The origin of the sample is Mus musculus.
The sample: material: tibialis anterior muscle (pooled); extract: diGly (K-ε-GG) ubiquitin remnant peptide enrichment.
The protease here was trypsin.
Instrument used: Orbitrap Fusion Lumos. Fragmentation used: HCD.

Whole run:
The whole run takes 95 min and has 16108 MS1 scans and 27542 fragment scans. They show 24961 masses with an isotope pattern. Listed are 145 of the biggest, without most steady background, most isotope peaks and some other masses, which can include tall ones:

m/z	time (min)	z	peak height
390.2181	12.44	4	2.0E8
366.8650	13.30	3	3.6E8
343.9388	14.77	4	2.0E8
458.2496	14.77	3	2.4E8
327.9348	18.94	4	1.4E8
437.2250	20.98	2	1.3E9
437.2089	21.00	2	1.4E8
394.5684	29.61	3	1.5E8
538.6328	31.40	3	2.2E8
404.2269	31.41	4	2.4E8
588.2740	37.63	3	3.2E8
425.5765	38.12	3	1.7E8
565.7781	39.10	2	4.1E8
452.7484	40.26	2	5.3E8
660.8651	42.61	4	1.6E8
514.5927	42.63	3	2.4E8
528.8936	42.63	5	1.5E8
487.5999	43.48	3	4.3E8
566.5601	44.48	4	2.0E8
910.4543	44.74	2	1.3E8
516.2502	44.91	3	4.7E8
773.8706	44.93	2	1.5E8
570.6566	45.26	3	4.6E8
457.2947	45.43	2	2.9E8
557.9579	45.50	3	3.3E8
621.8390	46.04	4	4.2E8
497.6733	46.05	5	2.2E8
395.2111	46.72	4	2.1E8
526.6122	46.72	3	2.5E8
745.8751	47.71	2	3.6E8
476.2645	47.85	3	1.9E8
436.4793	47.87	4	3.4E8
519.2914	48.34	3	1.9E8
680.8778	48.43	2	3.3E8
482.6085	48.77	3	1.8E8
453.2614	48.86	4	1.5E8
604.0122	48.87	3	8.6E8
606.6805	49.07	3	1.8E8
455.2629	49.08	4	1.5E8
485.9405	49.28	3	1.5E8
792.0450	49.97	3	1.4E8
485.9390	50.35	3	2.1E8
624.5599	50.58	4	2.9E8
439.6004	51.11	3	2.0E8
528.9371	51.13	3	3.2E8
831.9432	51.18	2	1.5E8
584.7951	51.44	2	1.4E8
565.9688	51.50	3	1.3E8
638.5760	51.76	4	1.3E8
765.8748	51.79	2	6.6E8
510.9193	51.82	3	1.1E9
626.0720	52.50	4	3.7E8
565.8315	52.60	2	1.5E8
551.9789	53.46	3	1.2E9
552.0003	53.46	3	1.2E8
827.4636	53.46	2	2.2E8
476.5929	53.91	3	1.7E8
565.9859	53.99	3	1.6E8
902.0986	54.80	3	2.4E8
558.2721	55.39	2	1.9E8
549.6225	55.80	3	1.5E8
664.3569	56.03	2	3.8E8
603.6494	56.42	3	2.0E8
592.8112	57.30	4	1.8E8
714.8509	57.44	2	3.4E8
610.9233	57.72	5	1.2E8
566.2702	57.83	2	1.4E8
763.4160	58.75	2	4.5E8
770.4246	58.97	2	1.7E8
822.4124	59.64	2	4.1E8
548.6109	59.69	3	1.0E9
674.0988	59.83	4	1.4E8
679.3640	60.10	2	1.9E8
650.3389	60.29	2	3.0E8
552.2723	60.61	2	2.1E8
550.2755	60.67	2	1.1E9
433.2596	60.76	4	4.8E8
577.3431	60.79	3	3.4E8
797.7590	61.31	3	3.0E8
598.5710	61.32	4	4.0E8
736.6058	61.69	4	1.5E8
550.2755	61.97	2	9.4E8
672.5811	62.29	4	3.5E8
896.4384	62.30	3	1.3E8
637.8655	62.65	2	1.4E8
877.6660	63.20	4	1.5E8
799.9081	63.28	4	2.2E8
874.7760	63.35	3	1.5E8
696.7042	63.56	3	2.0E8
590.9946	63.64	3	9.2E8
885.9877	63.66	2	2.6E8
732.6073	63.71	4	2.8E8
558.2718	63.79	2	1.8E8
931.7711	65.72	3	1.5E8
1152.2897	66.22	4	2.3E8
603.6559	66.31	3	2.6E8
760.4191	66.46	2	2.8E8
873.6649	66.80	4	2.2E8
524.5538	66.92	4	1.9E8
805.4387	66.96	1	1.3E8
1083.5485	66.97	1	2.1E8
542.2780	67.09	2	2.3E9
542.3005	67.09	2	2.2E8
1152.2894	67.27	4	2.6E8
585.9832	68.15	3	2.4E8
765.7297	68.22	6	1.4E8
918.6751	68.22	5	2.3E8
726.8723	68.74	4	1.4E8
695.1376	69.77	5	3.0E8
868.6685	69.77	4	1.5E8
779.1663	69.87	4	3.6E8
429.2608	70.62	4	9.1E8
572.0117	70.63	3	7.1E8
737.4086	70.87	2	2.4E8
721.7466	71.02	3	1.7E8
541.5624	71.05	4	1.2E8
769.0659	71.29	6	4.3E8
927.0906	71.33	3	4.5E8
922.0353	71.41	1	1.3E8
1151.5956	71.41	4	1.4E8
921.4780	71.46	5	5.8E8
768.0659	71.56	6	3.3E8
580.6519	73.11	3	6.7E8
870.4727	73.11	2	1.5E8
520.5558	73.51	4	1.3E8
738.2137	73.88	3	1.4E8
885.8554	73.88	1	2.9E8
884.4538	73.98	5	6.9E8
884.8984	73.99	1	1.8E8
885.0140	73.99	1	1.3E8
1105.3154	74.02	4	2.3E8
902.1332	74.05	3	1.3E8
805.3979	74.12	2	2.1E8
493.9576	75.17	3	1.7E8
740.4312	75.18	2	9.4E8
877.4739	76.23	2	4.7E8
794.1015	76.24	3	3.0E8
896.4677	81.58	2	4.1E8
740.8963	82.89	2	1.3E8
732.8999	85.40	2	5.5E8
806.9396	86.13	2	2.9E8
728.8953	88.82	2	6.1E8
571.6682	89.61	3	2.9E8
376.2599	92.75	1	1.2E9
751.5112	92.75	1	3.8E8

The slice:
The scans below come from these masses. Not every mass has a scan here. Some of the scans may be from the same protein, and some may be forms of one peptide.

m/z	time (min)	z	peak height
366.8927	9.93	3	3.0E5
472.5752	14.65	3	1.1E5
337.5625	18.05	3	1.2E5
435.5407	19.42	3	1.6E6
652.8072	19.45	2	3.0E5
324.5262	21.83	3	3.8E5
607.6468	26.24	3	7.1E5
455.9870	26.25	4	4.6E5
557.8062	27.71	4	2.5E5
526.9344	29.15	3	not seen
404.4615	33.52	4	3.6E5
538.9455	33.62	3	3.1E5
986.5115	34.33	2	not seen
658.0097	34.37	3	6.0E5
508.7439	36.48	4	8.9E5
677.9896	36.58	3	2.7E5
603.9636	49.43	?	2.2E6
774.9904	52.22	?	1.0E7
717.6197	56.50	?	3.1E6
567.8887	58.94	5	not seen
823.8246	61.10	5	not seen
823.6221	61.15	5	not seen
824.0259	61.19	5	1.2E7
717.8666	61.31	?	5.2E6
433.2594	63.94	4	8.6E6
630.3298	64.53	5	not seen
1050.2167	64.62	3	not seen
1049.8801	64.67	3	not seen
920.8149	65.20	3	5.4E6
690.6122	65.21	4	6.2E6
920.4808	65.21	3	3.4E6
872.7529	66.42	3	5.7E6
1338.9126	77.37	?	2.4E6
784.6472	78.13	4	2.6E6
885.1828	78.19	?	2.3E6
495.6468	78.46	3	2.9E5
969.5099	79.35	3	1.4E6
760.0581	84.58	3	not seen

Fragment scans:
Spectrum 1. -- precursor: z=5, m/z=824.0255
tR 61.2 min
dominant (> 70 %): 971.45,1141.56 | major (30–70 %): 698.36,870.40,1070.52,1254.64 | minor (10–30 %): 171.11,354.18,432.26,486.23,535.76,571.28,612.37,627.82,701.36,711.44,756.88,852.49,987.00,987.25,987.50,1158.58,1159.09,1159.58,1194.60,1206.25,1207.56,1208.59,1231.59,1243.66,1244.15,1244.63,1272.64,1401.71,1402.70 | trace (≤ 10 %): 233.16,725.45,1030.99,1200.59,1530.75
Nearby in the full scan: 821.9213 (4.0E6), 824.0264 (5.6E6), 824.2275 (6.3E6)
Interpreted peaks: 432.26 -> y4, 698.36 -> y6, 870.40 -> y8, 971.45 -> y9, 486.23 -> y9^2, 1070.52 -> y10, 535.76 -> y10^2, 1141.56 -> y11, 571.28 -> y11^2, 1254.64 -> y12, 627.82 -> y12^2, 1401.71 -> y13, 701.36 -> y13^2, 1530.75 -> y14, 1030.99 -> y19^2, 1231.59 -> y22^2, 1206.25 -> y32^3, 171.11 -> b2, 852.49 -> b8, 756.88 -> y14-H2O^2, 354.18 -> int(PQQ)
Best match: VASLKPQQVSIQFQVHYTTNTDVQ(deam)FIAVTGDHESLGR picked at isotope +1 (confidence 0.50); or VASLKPQQVSIQFQVHYTTN(deam)TDVQFIAVTGDHESLGR picked at isotope +1 (confidence 0.30); or VASLKPQQVSIQFQVHYTTNTDVQFIAVTGDHESLGR picked at isotope +2 (confidence 0.10)
Deamidation and a 13C precursor both add about 1 Da.

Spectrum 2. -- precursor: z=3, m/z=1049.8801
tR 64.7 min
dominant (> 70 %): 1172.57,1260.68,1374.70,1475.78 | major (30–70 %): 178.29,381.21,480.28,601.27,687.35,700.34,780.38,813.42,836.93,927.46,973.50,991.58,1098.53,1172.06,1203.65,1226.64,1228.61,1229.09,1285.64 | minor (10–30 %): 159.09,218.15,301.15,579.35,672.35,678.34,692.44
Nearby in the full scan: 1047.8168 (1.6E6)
Interpreted peaks: 218.15 -> y2, 381.21 -> y3, 480.28 -> y4, 579.35 -> y5, 692.44 -> y6, 991.58 -> y9, 1203.65 -> y11, 1260.68 -> y12, 1374.70 -> y13, 1475.78 -> y14, 301.15 -> b3, 601.27 -> b5, 700.34 -> b6, 813.42 -> b7, 927.46 -> b8, 1098.53 -> b10, 1226.64 -> b11, 687.35 -> b12^2, 780.38 -> b13^2, 836.93 -> b14^2, 1172.06 -> b21^2, 1228.61 -> b22^2, 678.34 -> b12-H2O^2, 672.35 -> a6, 159.09 -> W immonium, 1172.57 -> b21^2 M+1
Best match: KGDHYVLNGNKFWITNGPDADILVVYAK (confidence 0.99)

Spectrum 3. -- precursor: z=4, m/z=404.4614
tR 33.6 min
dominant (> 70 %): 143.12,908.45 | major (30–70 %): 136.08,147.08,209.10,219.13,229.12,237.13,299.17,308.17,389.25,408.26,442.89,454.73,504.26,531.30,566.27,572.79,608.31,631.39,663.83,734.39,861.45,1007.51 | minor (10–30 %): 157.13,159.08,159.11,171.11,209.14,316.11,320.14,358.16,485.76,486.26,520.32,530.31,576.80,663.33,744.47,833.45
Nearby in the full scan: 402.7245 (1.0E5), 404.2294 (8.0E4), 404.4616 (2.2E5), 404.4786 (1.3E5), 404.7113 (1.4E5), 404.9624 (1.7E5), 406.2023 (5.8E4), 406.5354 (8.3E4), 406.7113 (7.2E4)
Interpreted peaks: 147.08 -> y1, 566.27 -> y6, 908.45 -> y8, 454.73 -> y8^2, 1007.51 -> y9, 504.26 -> y9^2, 572.79 -> y10^2, 486.26 -> y13^3, 159.08 -> b2, 608.31 -> b6, 663.83 -> y12-NH3^2, 299.17 -> int(GLQ), 308.17 -> int(AHV)
Best match: TGLQAHVWRPGAGHQ (confidence 0.90)

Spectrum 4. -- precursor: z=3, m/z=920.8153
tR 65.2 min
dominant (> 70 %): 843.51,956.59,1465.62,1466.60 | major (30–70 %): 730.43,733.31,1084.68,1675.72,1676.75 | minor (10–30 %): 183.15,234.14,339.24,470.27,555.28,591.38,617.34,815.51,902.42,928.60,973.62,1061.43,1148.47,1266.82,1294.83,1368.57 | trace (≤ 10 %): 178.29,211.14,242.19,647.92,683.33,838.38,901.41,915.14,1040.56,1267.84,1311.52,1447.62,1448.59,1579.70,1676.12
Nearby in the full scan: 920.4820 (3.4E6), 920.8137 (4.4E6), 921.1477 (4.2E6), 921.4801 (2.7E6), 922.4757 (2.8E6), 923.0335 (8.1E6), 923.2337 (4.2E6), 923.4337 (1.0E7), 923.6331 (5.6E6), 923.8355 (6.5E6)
Interpreted peaks: 234.14 -> y2, 555.28 -> y5, 683.33 -> y6, 901.41 -> y8, 1061.43 -> y9, 1148.47 -> y10, 1311.52 -> y11, 1368.57 -> y12, 1465.62 -> y13, 733.31 -> y13^2, 1675.72 -> y15, 838.38 -> y15^2, 902.42 -> y16^2, 470.27 -> b4, 617.34 -> b5, 730.43 -> b6, 843.51 -> b7, 956.59 -> b8, 1084.68 -> b9, 591.38 -> b10^2, 1294.83 -> b11, 647.92 -> b11^2, 1447.62 -> y13-H2O, 1448.59 -> y13-NH3, 815.51 -> a7, 928.60 -> a8, 183.15 -> int(PL-CO), 211.14 -> int(PL), 242.19 -> int(IK), 339.24 -> int(IKP)
Best match: VRVDFIIIKPLPGYSC(cam)SMQSSFSK picked at isotope +1 (confidence 0.99)

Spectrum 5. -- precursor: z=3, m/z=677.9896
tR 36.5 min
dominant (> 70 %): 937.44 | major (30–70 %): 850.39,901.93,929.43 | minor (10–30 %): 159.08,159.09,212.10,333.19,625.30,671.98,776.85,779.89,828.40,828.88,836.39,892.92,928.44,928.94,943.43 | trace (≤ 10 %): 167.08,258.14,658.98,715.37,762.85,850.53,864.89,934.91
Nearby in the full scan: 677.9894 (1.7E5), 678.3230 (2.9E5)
Interpreted peaks: 333.19 -> y2, 715.37 -> y10^2, 779.89 -> y11^2, 901.93 -> y13^2, 937.44 -> y14^2, 625.30 -> y14^3, 658.98 -> y15^3, 159.08 -> b2, 776.85 -> b13^2, 850.39 -> b14^2, 943.43 -> b15^2, 828.40 -> y12-H2O^2, 828.88 -> y12-NH3^2, 892.92 -> y13-H2O^2, 928.44 -> y14-H2O^2, 928.94 -> y14-NH3^2, 212.10 -> b3-H2O, 934.91 -> b15-NH3^2, 671.98 -> p-H2O^3, 159.09 -> W immonium
Best match: GTAEDEERLEREHFWK (confidence 0.90)

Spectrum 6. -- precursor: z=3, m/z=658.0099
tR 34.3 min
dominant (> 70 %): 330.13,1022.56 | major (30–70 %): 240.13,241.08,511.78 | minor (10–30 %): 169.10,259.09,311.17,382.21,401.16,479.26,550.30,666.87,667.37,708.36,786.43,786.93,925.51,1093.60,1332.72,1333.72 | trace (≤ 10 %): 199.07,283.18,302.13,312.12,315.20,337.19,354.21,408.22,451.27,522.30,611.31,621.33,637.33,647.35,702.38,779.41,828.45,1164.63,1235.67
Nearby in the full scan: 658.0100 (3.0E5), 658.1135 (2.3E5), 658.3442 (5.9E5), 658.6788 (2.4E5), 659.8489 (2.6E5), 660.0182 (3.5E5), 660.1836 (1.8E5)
Interpreted peaks: 315.20 -> y3, 828.45 -> y7, 925.51 -> y8, 1022.56 -> y9, 511.78 -> y9^2, 1093.60 -> y10, 1164.63 -> y11, 1235.67 -> y12, 1332.72 -> y13, 666.87 -> y13^2, 702.38 -> y14^2, 786.43 -> y16^2, 259.09 -> b2, 330.13 -> b3, 401.16 -> b4, 241.08 -> b2-H2O, 312.12 -> b3-H2O, 302.13 -> a3, 169.10 -> int(AP), 240.13 -> int(AAP), 311.17 -> int(AAPA), 337.19 -> int(PAAP), 408.22 -> int(PAAPA), 479.26 -> int(PAAPAA), 611.31 -> int(PAEK(gg)A), 637.33 -> int(PPAEK(gg)), 708.36 -> int(PPAEK(gg)A), 667.37 -> y13^2 M+1, 786.93 -> y16^2 M+1, 1333.72 -> y13 M+1
Best match: (ac)-SEAAPAAPAAAPPAEK(gg)APAK (confidence 0.95)

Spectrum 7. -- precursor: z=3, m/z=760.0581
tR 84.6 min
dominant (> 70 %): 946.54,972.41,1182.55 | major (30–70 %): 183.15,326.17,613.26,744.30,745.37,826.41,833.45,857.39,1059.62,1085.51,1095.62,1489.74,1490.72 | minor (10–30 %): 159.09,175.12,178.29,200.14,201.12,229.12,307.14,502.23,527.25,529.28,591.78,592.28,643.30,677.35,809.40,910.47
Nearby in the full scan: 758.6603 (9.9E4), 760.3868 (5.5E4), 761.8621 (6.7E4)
Interpreted peaks: none
Best match: no confident match

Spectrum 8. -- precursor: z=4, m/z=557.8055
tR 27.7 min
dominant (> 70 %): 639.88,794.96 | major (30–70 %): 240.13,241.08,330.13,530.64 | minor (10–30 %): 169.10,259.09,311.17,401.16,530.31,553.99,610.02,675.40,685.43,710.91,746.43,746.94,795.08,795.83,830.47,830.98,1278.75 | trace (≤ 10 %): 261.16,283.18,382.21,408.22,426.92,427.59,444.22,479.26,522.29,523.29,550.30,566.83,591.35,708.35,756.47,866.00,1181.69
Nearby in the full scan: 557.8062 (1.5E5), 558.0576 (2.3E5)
Relative to scan 6, this peptide measures about 256.19 Da heavier. The peaks in common include that scan's b2, b3 and b4. Shifted by that mass, divided by the ion's charge: scan 6's y8 to 1181.69 (y10 here), y9 to 1278.75 (y11 here), y9^2 to 639.88 (y11^2 here), y13^2 to 794.96 (y15^2 here), y14^2 to 830.47 (y16^2 here).
Interpreted peaks: 685.43 -> y5, 756.47 -> y6, 1181.69 -> y10, 591.35 -> y10^2, 1278.75 -> y11, 639.88 -> y11^2, 426.92 -> y11^3, 675.40 -> y12^2, 710.91 -> y13^2, 746.43 -> y14^2, 794.96 -> y15^2, 530.31 -> y15^3, 830.47 -> y16^2, 553.99 -> y16^3, 866.00 -> y17^2, 610.02 -> y18^3, 259.09 -> b2, 330.13 -> b3, 401.16 -> b4, 241.08 -> b2-H2O, 169.10 -> int(AP), 240.13 -> int(AAP), 311.17 -> int(AAPA), 408.22 -> int(PAAPA), 479.26 -> int(PAAPAA), 523.29 -> int(PPAEK), 530.64 -> y15^3 M+1, 746.94 -> y14^2 M+1, 830.98 -> y16^2 M+1
Best match: (ac)-SEAAPAAPAAAPPAEKAPAK(gg)KK (confidence 0.55); or (ac)-SEAAPAAPAAAPPAEKAPAKK(gg)K (confidence 0.40)
The site of the modification is ambiguous.

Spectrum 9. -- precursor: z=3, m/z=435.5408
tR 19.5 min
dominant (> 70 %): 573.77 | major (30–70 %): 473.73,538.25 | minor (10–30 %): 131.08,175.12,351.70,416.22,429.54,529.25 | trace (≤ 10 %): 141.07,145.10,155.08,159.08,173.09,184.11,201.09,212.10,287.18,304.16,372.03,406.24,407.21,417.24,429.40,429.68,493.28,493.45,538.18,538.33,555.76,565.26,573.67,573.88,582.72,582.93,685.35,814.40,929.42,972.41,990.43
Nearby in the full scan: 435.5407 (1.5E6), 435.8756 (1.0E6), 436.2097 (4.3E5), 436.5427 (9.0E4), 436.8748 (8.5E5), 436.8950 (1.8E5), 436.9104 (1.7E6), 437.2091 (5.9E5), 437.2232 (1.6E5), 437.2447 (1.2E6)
Relative to scan 5, the neutral mass is about 727.35 Da lighter. Recurring here: that scan's b2. Moved by the same mass, divided by the ion's charge: scan 5's y10^2 to 351.70 (y5^2 here), y11^2 to 416.22 (y6^2 here), y13^2 to 538.25 (y8^2 here), y14^2 to 573.77 (y9^2 here).
Interpreted peaks: 175.12 -> y1, 304.16 -> y2, 417.24 -> y3, 287.18 -> y4^2, 351.70 -> y5^2, 416.22 -> y6^2, 473.73 -> y7^2, 538.25 -> y8^2, 573.77 -> y9^2, 159.08 -> b2, 814.40 -> y6-NH3, 407.21 -> y6-H2O^2, 929.42 -> y7-NH3, 529.25 -> y8-H2O^2, 565.26 -> y9-NH3^2, 141.07 -> b2-H2O, 212.10 -> b3-H2O, 131.08 -> a2, 429.54 -> p-H2O^3, 145.10 -> int(TA-CO), 155.08 -> int(TA-H2O), 173.09 -> int(TA), 201.09 -> int(AE)
Best match: GTAEDEERLER (confidence 0.99)

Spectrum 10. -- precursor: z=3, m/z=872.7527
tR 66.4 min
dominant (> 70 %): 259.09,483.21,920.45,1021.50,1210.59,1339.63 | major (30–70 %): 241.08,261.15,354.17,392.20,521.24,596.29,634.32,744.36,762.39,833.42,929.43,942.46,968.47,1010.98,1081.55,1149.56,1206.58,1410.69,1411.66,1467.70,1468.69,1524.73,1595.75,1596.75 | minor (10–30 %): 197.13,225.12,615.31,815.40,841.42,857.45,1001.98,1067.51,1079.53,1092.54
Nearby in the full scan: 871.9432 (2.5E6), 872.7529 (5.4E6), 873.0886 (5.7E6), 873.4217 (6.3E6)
Interpreted peaks: 1467.70 -> y12, 1149.56 -> b10, 1411.66 -> b12, 1595.75 -> b14, 1596.75 -> b14 M+1
Best match: ETVLSSWM(ox)AKFDAIYRGEEDPR (confidence 0.45)

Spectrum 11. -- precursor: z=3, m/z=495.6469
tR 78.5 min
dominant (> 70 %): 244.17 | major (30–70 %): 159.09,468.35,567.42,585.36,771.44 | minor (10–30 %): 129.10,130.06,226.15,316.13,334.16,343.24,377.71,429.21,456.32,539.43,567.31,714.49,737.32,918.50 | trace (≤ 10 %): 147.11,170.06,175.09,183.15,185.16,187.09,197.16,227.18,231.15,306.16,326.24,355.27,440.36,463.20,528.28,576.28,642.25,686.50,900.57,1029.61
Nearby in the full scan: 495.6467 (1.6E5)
Interpreted peaks: 147.11 -> y1, 244.17 -> y2, 343.24 -> y3, 456.32 -> y4, 585.36 -> y5, 771.44 -> y6, 918.50 -> y7, 355.27 -> b3, 468.35 -> b4, 567.42 -> b5, 714.49 -> b6, 900.57 -> b7, 1029.61 -> b8, 129.10 -> y1-H2O, 226.15 -> y2-H2O, 377.71 -> y6-NH3^2, 440.36 -> a4, 539.43 -> a5, 686.50 -> a6, 227.18 -> int(LL), 306.16 -> int(FW-CO), 316.13 -> int(WE), 326.24 -> int(LLV), 334.16 -> int(FW), 429.21 -> int(WEI), 463.20 -> int(FWE), 528.28 -> int(WEIV), 576.28 -> int(FWEI), 159.09 -> W immonium
Best match: KLLLVFWEIVPK (confidence 0.99)

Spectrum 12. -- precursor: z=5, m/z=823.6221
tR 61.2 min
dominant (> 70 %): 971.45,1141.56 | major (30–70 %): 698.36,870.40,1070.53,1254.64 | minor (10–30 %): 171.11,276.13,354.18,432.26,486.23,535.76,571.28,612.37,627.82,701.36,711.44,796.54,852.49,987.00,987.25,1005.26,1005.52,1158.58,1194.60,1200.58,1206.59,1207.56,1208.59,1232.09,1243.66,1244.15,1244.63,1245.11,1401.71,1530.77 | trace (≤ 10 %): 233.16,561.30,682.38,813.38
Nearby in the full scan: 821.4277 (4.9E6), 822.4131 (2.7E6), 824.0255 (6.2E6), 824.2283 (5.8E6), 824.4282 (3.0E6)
Interpreted peaks: 432.26 -> y4, 561.30 -> y5, 698.36 -> y6, 813.38 -> y7, 870.40 -> y8, 971.45 -> y9, 486.23 -> y9^2, 1070.53 -> y10, 535.76 -> y10^2, 1141.56 -> y11, 571.28 -> y11^2, 1254.64 -> y12, 627.82 -> y12^2, 1401.71 -> y13, 701.36 -> y13^2, 171.11 -> b2, 852.49 -> b8, 276.13 -> int(QF), 354.18 -> int(PQQ)
Best match: VASLKPQQVSIQFQVHYTTNTDVQFIAVTGDHESLGR (confidence 0.90)

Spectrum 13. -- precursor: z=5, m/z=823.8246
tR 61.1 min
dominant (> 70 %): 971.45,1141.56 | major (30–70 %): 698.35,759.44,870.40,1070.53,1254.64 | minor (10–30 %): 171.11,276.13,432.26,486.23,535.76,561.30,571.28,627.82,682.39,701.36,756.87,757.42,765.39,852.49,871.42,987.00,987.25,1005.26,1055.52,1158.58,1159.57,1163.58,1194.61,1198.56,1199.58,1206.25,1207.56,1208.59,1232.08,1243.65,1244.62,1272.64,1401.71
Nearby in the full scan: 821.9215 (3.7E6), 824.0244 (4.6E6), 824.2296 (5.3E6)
Interpreted peaks: 432.26 -> y4, 561.30 -> y5, 698.35 -> y6, 870.40 -> y8, 971.45 -> y9, 486.23 -> y9^2, 1070.53 -> y10, 535.76 -> y10^2, 1141.56 -> y11, 571.28 -> y11^2, 1254.64 -> y12, 627.82 -> y12^2, 1401.71 -> y13, 701.36 -> y13^2, 765.39 -> y14^2, 171.11 -> b2, 852.49 -> b8, 1243.65 -> b22^2, 756.87 -> y14-NH3^2, 276.13 -> int(QF)
Best match: VASLKPQQVSIQFQVHYTTNTDVQFIAVTGDHESLGR picked at isotope +1 (confidence 0.80)

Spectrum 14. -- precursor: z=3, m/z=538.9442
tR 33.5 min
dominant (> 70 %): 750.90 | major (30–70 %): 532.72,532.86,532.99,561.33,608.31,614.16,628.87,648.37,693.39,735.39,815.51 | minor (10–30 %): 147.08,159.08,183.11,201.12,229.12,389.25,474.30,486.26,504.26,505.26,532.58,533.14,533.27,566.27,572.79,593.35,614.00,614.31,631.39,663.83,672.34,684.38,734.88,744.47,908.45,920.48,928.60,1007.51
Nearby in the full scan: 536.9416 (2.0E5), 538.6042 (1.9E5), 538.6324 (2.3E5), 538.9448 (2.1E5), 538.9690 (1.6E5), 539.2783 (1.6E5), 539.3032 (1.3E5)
The same neutral mass as scan 3, at another charge and at about the same time. The peaks in common include that scan's b6, y1, y6, y8, y9, y9^2, y10^2 and y13^3.
Interpreted peaks: 147.08 -> y1, 566.27 -> y6, 908.45 -> y8, 1007.51 -> y9, 504.26 -> y9^2, 572.79 -> y10^2, 672.34 -> y12^2, 486.26 -> y13^3, 505.26 -> y14^3, 159.08 -> b2, 608.31 -> b6, 734.88 -> b14^2, 663.83 -> y12-NH3^2, 533.27 -> p-NH3^3
Best match: TGLQAHVWRPGAGHQ (confidence 0.99)
Probably mixed in: YKC(cam)EIGGASSSSIVR, charge 3, m/z 538.60; its peaks: 474.30 -> y4, 561.33 -> y5, 648.37 -> y6, 920.48 -> y10

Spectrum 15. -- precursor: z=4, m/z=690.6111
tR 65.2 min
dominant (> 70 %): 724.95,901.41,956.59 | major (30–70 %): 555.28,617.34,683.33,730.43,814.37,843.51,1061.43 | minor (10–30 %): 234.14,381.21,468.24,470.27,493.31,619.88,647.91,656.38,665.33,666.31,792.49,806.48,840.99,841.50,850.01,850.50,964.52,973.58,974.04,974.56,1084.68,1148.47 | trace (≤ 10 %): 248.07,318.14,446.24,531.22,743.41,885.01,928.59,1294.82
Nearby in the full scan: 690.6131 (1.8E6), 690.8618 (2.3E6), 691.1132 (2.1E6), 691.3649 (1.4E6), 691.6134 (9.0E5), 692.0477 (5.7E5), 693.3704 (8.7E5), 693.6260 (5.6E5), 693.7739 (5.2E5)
Interpreted peaks: 234.14 -> y2, 381.21 -> y3, 468.24 -> y4, 555.28 -> y5, 683.33 -> y6, 814.37 -> y7, 901.41 -> y8, 1061.43 -> y9, 531.22 -> y9^2, 1148.47 -> y10, 470.27 -> b4, 617.34 -> b5, 730.43 -> b6, 843.51 -> b7, 956.59 -> b8, 1084.68 -> b9, 1294.82 -> b11, 647.91 -> b11^2, 724.95 -> b13^2, 806.48 -> b14^2, 850.01 -> b15^2, 665.33 -> y6-H2O, 666.31 -> y6-NH3, 840.99 -> b15-H2O^2, 964.52 -> b17-H2O^2, 928.59 -> a8, 248.07 -> int(SC(cam)), 318.14 -> int(PGY), 841.50 -> b15-H2O^2 M+1
Best match: VRVDFIIIKPLPGYSC(cam)SMQSSFSK (confidence 0.99)

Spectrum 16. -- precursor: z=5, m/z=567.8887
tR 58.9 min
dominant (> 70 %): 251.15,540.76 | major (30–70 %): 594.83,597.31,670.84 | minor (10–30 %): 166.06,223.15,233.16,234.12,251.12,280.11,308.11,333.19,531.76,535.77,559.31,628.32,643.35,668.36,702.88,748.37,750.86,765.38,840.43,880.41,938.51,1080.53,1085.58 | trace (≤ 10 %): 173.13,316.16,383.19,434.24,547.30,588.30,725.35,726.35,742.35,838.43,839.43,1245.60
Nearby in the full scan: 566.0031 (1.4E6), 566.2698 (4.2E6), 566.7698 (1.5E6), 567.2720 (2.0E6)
Interpreted peaks: 333.19 -> y2, 434.24 -> y3, 628.32 -> y5, 765.38 -> y6, 383.19 -> y6^2, 880.41 -> y7, 1080.53 -> y9, 540.76 -> y9^2, 597.31 -> y10^2, 670.84 -> y11^2, 750.86 -> y12^2, 251.15 -> b2, 547.30 -> b5, 559.31 -> b10^2, 594.83 -> b11^2, 668.36 -> b12^2, 748.37 -> b13^2, 316.16 -> y2-NH3, 531.76 -> y9-H2O^2, 588.30 -> y10-H2O^2, 742.35 -> y12-NH3^2, 223.15 -> a2, 280.11 -> int(FC(cam)-CO), 308.11 -> int(FC(cam))
Best match: LHPAQKPTPFAFC(cam)FISLDHGHTWK (confidence 0.99)

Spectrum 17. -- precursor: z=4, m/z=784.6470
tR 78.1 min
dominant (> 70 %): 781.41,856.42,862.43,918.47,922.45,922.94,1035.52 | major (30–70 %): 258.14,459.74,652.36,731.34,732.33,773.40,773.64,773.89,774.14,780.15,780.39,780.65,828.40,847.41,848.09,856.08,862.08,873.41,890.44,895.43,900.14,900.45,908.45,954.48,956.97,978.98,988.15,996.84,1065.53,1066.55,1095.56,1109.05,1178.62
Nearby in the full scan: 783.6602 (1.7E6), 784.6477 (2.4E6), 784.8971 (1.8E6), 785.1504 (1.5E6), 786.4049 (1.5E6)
Interpreted peaks: none
Best match: unknown

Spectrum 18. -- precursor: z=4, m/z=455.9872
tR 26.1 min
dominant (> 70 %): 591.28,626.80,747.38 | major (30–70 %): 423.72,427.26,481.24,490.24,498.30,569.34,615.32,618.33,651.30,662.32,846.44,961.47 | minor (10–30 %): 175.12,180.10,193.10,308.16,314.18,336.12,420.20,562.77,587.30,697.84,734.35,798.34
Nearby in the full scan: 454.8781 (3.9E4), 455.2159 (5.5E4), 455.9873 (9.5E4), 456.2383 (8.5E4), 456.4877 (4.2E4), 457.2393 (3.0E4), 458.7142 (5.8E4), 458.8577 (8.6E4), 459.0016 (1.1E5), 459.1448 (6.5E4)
Interpreted peaks: 175.12 -> y1, 490.24 -> y4, 618.33 -> y5, 747.38 -> y6, 846.44 -> y7, 423.72 -> y7^2, 961.47 -> y8, 481.24 -> y8^2, 562.77 -> y9^2, 591.28 -> y10^2, 626.80 -> y11^2, 662.32 -> y12^2, 697.84 -> y13^2, 314.18 -> b2, 427.26 -> b3, 498.30 -> b4, 569.34 -> b5, 336.12 -> int(GYD)
Best match: K(gg)ALAAAGYDVEKNNSR (confidence 0.99)

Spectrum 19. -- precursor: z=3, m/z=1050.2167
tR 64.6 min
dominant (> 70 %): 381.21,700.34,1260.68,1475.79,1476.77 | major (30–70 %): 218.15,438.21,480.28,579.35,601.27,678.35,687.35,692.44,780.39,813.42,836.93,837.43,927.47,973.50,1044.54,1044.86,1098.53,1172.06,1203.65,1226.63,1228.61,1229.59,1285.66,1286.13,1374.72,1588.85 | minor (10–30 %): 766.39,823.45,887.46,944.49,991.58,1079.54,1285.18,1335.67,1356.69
Interpreted peaks: 218.15 -> y2, 381.21 -> y3, 480.28 -> y4, 579.35 -> y5, 692.44 -> y6, 991.58 -> y9, 1203.65 -> y11, 1260.68 -> y12, 1374.72 -> y13, 1475.79 -> y14, 1588.85 -> y15, 438.21 -> b4, 601.27 -> b5, 700.34 -> b6, 813.42 -> b7, 927.47 -> b8, 1098.53 -> b10, 1226.63 -> b11, 687.35 -> b12^2, 780.39 -> b13^2, 836.93 -> b14^2, 887.46 -> b15^2, 944.49 -> b16^2, 1172.06 -> b21^2, 1228.61 -> b22^2, 678.35 -> b12-H2O^2, 837.43 -> b14^2 M+1
Best match: KGDHYVLNGNKFWITNGPDADILVVYAK picked at isotope +1 (confidence 0.99)

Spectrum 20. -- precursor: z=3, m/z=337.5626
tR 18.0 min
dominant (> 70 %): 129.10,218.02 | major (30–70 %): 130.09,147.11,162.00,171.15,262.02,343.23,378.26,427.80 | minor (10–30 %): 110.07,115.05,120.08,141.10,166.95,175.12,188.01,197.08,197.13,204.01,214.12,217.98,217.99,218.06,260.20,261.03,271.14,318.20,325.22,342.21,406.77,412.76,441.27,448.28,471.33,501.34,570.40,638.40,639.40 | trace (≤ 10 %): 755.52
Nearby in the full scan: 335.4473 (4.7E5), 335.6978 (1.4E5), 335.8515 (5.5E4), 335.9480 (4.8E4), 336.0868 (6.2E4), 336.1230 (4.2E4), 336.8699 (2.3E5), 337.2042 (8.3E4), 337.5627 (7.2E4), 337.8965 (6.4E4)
Interpreted peaks: 147.11 -> y1, 343.23 -> y3, 471.33 -> y4, 570.40 -> y5, 406.77 -> y6^2, 441.27 -> b3, 129.10 -> y1-H2O, 130.09 -> y1-NH3, 325.22 -> y3-H2O, 171.15 -> a2
Best match: VVK(gg)VKPVK (confidence 0.95)

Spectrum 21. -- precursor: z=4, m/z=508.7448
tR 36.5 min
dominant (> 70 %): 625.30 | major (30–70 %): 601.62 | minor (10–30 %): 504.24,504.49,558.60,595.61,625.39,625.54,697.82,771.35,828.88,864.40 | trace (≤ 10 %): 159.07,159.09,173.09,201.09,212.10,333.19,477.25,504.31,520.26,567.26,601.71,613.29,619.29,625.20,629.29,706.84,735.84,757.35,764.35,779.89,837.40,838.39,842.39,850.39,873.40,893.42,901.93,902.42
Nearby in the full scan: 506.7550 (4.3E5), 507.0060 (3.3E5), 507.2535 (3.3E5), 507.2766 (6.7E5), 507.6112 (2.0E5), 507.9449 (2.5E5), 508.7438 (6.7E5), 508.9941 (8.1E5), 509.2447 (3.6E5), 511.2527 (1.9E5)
The same neutral mass as scan 5, at another charge and at about the same time. Recurring here: scan 5's b2, b14^2, y2, y11^2, y13^2 and y14^3.
Interpreted peaks: 333.19 -> y2, 477.25 -> y10^3, 779.89 -> y11^2, 520.26 -> y11^3, 837.40 -> y12^2, 558.60 -> y12^3, 901.93 -> y13^2, 601.62 -> y13^3, 625.30 -> y14^3, 159.07 -> b2, 850.39 -> b14^2, 567.26 -> b14^3, 629.29 -> b15^3, 828.88 -> y12-NH3^2, 893.42 -> y13-NH3^2, 212.10 -> b3-H2O, 504.24 -> p-H2O^4, 504.49 -> p-NH3^4, 173.09 -> int(TA), 201.09 -> int(AE), 159.09 -> W immonium
Best match: GTAEDEERLEREHFWK (confidence 0.90)

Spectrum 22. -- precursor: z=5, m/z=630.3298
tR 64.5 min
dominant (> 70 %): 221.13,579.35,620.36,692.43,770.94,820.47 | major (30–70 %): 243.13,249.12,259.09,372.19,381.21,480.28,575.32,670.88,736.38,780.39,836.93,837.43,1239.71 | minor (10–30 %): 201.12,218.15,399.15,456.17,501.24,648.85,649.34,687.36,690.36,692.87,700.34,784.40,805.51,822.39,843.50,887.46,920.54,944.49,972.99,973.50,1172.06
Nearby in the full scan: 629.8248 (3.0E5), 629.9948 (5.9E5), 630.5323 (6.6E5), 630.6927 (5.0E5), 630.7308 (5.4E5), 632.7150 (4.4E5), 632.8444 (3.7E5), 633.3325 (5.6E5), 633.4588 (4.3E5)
The same neutral mass as scan 2, in a different charge state and at about the same time. The peaks in common include scan 2's b13^2, b14^2, b21^2, y2, y3, y4, y5 and y6.
Interpreted peaks: 218.15 -> y2, 381.21 -> y3, 480.28 -> y4, 579.35 -> y5, 692.43 -> y6, 805.51 -> y7, 920.54 -> y8, 700.34 -> b6, 687.36 -> b12^2, 780.39 -> b13^2, 836.93 -> b14^2, 887.46 -> b15^2, 944.49 -> b16^2, 972.99 -> b17^2, 1172.06 -> b21^2, 201.12 -> y2-NH3, 399.15 -> int(PDAD), 837.43 -> b14^2 M+1, 973.50 -> b17^2 M+1
Best match: KGDHYVLNGNKFWITNGPDADILVVYAK (confidence 0.99)

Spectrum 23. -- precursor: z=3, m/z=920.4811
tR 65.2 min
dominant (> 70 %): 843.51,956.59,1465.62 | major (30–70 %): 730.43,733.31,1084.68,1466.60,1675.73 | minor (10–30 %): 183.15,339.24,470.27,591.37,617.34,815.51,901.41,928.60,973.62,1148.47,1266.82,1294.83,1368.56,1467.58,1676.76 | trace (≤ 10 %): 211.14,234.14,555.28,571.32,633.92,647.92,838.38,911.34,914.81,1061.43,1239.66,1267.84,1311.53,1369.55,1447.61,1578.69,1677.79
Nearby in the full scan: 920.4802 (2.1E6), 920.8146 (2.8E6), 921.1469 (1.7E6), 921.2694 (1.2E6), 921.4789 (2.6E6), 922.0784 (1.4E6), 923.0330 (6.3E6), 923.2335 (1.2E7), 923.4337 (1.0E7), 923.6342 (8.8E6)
The same neutral mass as scan 15, in a different charge state and at about the same time. Recurring here: scan 15's b9, b11, b11^2, y2, y5, y8, y9 and y10.
Interpreted peaks: 234.14 -> y2, 555.28 -> y5, 901.41 -> y8, 1061.43 -> y9, 1148.47 -> y10, 1311.53 -> y11, 1368.56 -> y12, 1465.62 -> y13, 733.31 -> y13^2, 1578.69 -> y14, 1675.73 -> y15, 838.38 -> y15^2, 470.27 -> b4, 617.34 -> b5, 730.43 -> b6, 843.51 -> b7, 956.59 -> b8, 1084.68 -> b9, 591.37 -> b10^2, 1294.83 -> b11, 647.92 -> b11^2, 1447.61 -> y13-H2O, 815.51 -> a7, 928.60 -> a8, 1266.82 -> a11, 914.81 -> p-NH3^3, 183.15 -> int(PL-CO), 211.14 -> int(PL), 339.24 -> int(IKP)
Best match: VRVDFIIIKPLPGYSC(cam)SMQSSFSK (confidence 0.99)

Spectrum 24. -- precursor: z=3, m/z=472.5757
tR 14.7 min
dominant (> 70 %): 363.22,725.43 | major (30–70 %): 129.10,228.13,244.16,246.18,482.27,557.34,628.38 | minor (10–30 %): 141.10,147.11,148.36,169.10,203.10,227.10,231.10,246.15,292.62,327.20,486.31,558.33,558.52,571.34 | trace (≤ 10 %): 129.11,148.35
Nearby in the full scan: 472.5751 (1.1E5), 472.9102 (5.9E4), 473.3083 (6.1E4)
Interpreted peaks: 147.11 -> y1, 244.16 -> y2, 486.31 -> y3, 557.34 -> y4, 628.38 -> y5, 725.43 -> y6, 363.22 -> y6^2, 231.10 -> b2, 129.10 -> y1-H2O, 203.10 -> a2, 141.10 -> int(AP-CO), 169.10 -> int(AP), 482.27 -> int(PAAK(gg))
Best match: TENSTSAPAAK(gg)PK (confidence 0.99)

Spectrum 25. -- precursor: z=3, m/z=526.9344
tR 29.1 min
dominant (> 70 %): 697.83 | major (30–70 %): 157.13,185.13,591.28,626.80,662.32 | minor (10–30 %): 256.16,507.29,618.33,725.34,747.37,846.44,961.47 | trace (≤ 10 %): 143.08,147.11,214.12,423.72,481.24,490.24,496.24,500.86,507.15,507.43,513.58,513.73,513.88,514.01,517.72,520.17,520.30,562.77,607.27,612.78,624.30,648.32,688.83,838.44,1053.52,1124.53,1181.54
Compared with scan 18, this peptide measures about 242.14 Da lighter. The peaks in common include scan 18's y7, y7^2, y8^2, y9^2, y10^2, y11^2, y12^2 and y13^2. Moved by the same mass: that scan's b3 to 185.13 (b2 here), b4 to 256.16 (b3 here).
Interpreted peaks: 490.24 -> y4, 747.37 -> y6, 846.44 -> y7, 423.72 -> y7^2, 481.24 -> y8^2, 1124.53 -> y9, 562.77 -> y9^2, 1181.54 -> y10, 591.28 -> y10^2, 626.80 -> y11^2, 662.32 -> y12^2, 697.83 -> y13^2, 185.13 -> b2, 256.16 -> b3, 618.33 -> b7, 961.47 -> b10, 688.83 -> y13-H2O^2, 157.13 -> a2, 143.08 -> int(AA), 214.12 -> int(AAA)
Best match: ALAAAGYDVEKNNSR (confidence 0.99)

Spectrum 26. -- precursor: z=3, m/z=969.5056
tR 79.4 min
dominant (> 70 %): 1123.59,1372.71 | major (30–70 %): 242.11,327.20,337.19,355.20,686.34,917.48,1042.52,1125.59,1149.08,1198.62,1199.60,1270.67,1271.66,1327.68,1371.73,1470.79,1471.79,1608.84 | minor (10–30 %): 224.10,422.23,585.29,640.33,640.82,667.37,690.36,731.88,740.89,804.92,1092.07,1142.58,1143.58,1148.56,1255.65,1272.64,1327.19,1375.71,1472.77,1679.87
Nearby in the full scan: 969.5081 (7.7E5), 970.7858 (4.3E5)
Interpreted peaks: 422.23 -> y4, 585.29 -> y5, 686.34 -> y6, 1271.66 -> y11, 1372.71 -> y12, 1471.79 -> y13, 1608.84 -> y14, 804.92 -> y14^2, 1679.87 -> y15, 1042.52 -> y19^2, 1092.07 -> y20^2, 1149.08 -> y21^2, 1198.62 -> y22^2, 1327.19 -> y25^2, 1375.71 -> y26^2, 917.48 -> y26^3, 1371.73 -> b27-H2O^2, 327.20 -> int(IVN), 355.20 -> int(PGSI)
Best match: GVPGSIVNVSSMVAHVTFPN(deam)LITYSSTK (confidence 0.30)

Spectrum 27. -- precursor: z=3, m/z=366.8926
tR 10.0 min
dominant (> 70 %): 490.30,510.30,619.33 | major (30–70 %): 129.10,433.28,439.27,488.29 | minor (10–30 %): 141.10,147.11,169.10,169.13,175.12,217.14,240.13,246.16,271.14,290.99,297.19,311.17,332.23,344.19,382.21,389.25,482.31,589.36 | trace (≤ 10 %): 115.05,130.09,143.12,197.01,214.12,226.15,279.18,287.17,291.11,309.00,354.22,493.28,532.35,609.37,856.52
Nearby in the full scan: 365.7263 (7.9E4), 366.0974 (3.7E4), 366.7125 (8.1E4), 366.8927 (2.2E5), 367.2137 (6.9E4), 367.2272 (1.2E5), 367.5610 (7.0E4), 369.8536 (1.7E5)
Interpreted peaks: 147.11 -> y1, 389.25 -> y2, 490.30 -> y3, 589.36 -> y4, 226.15 -> b2, 297.19 -> b3, 439.27 -> b5, 510.30 -> b6, 609.37 -> b7, 129.10 -> y1-H2O, 130.09 -> y1-NH3, 279.18 -> b3-H2O, 493.28 -> b6-NH3, 482.31 -> a6, 214.12 -> int(AAA), 240.13 -> int(PAA), 311.17 -> int(PAAA), 382.21 -> int(PAAAA)
Best match: KPAAAAVTK(gg)K (confidence 0.99)

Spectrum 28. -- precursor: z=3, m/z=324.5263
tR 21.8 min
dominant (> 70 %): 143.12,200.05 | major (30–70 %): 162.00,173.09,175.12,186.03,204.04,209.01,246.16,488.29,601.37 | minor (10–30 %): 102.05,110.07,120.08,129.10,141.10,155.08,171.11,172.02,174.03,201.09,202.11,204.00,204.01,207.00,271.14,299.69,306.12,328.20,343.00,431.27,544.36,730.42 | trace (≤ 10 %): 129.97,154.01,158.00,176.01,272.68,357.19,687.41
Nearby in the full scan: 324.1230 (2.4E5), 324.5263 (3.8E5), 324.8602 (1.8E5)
Interpreted peaks: 175.12 -> y1, 246.16 -> y2, 488.29 -> y3, 601.37 -> y4, 730.42 -> y5, 171.11 -> b2, 143.12 -> a2, 102.05 -> E immonium
Best match: AVAELK(gg)AR (confidence 0.99)

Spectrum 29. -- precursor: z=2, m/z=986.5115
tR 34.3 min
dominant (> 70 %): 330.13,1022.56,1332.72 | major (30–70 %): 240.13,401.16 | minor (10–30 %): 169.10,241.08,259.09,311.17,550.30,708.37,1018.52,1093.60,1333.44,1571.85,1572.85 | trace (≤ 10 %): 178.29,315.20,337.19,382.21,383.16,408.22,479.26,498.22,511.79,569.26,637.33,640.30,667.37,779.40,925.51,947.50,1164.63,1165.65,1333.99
The same neutral mass as scan 6, in a different charge state and at about the same time. The peaks in common include that scan's b3, b4, y3, y8, y9, y10, y11 and y13.
Interpreted peaks: 315.20 -> y3, 925.51 -> y8, 1022.56 -> y9, 1093.60 -> y10, 1164.63 -> y11, 1332.72 -> y13, 1571.85 -> y16, 259.09 -> b2, 330.13 -> b3, 401.16 -> b4, 498.22 -> b5, 569.26 -> b6, 640.30 -> b7, 241.08 -> b2-H2O, 383.16 -> b4-H2O, 169.10 -> int(AP), 240.13 -> int(AAP), 311.17 -> int(AAPA), 337.19 -> int(PAAP), 408.22 -> int(PAAPA), 479.26 -> int(PAAPAA), 637.33 -> int(PPAEK(gg)), 708.37 -> int(PPAEK(gg)A), 1572.85 -> y16 M+1
Best match: (ac)-SEAAPAAPAAAPPAEK(gg)APAK (confidence 0.98)

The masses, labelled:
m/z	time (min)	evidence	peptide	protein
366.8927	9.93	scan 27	KPAAAAVTK(gg)K	H1-2
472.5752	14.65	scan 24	TENSTSAPAAK(gg)PK	H1-0
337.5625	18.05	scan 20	VVK(gg)VKPVK	H1-0
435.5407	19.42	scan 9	GTAEDEERLER	Carnmt1
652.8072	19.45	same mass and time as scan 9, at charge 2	GTAEDEERLER	Carnmt1
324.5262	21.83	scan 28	AVAELK(gg)AR	Gars1
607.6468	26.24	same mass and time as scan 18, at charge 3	K(gg)ALAAAGYDVEKNNSR	H1-2 (or a close relative)
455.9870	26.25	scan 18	K(gg)ALAAAGYDVEKNNSR	H1-2 (or a close relative)
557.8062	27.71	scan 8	(ac)-SEAAPAAPAAAPPAEKAPAK(gg)KK (site uncertain)	H1-2
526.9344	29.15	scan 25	ALAAAGYDVEKNNSR	H1-2 (or a close relative)
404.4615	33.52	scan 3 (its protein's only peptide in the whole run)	TGLQAHVWRPGAGHQ	Synpo2l (rests on one peptide)
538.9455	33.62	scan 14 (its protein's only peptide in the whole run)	TGLQAHVWRPGAGHQ	Synpo2l (rests on one peptide)
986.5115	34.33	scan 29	(ac)-SEAAPAAPAAAPPAEK(gg)APAK	H1-2
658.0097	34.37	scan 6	(ac)-SEAAPAAPAAAPPAEK(gg)APAK	H1-2
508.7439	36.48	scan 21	GTAEDEERLEREHFWK	Carnmt1
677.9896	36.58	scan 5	GTAEDEERLEREHFWK	Carnmt1
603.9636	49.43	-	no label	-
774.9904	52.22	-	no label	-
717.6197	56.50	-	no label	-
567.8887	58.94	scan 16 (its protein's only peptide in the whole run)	LHPAQKPTPFAFC(cam)FISLDHGHTWK	Neu2 (rests on one peptide)
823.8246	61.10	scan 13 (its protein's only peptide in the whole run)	VASLKPQQVSIQFQVHYTTNTDVQFIAVTGDHESLGR picked at isotope +1 (uncertain)	Stbd1, if the peptide is right (rests on one peptide)
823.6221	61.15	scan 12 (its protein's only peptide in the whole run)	VASLKPQQVSIQFQVHYTTNTDVQFIAVTGDHESLGR	Stbd1 (rests on one peptide)
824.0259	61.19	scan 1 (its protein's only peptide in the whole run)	VASLKPQQVSIQFQVHYTTNTDVQ(deam)FIAVTGDHESLGR picked at isotope +1 (uncertain)	Stbd1 (rests on one peptide)
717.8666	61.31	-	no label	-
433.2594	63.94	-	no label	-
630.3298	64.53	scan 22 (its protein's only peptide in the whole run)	KGDHYVLNGNKFWITNGPDADILVVYAK	Ivd (rests on one peptide)
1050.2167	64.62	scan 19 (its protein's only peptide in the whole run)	KGDHYVLNGNKFWITNGPDADILVVYAK picked at isotope +1	Ivd (rests on one peptide)
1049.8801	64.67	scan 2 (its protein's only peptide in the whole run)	KGDHYVLNGNKFWITNGPDADILVVYAK	Ivd (rests on one peptide)
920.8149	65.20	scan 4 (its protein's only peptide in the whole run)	VRVDFIIIKPLPGYSC(cam)SMQSSFSK picked at isotope +1	Gpcpd1 (rests on one peptide)
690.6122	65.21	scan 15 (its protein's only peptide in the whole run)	VRVDFIIIKPLPGYSC(cam)SMQSSFSK	Gpcpd1 (rests on one peptide)
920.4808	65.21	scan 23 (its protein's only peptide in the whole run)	VRVDFIIIKPLPGYSC(cam)SMQSSFSK	Gpcpd1 (rests on one peptide)
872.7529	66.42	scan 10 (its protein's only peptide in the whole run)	ETVLSSWM(ox)AKFDAIYRGEEDPR (only a guess)	Cadps, if the peptide is right (rests on one peptide)
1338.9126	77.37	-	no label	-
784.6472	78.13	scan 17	no label	-
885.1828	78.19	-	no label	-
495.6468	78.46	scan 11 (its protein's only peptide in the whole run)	KLLLVFWEIVPK	Copb1 (rests on one peptide)
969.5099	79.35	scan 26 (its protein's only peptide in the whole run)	GVPGSIVNVSSMVAHVTFPN(deam)LITYSSTK (only a guess)	Cbr2, if the peptide is right (rests on one peptide)
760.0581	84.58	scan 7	no label	-

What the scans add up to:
- Scans 5, 9 and 21: 2 peptides of Carnosine N-methyltransferase (Carnmt1, Q80UY1). These scans cover residues 44-59 of its 400 residues.
- Scans 6, 8, 18, 25, 27 and 29: 5 peptides of Histone H1.2 (H1-2, P15864). These scans cover residues 2-23, 64-79 and 160-169 of its 212 residues. 2 of the peptides could also come from a close relative.
- Scans 20 and 24: 2 peptides of Histone H1.0 (H1-0, P10922). These scans cover residues 2-14 and 162-169 of its 194 residues.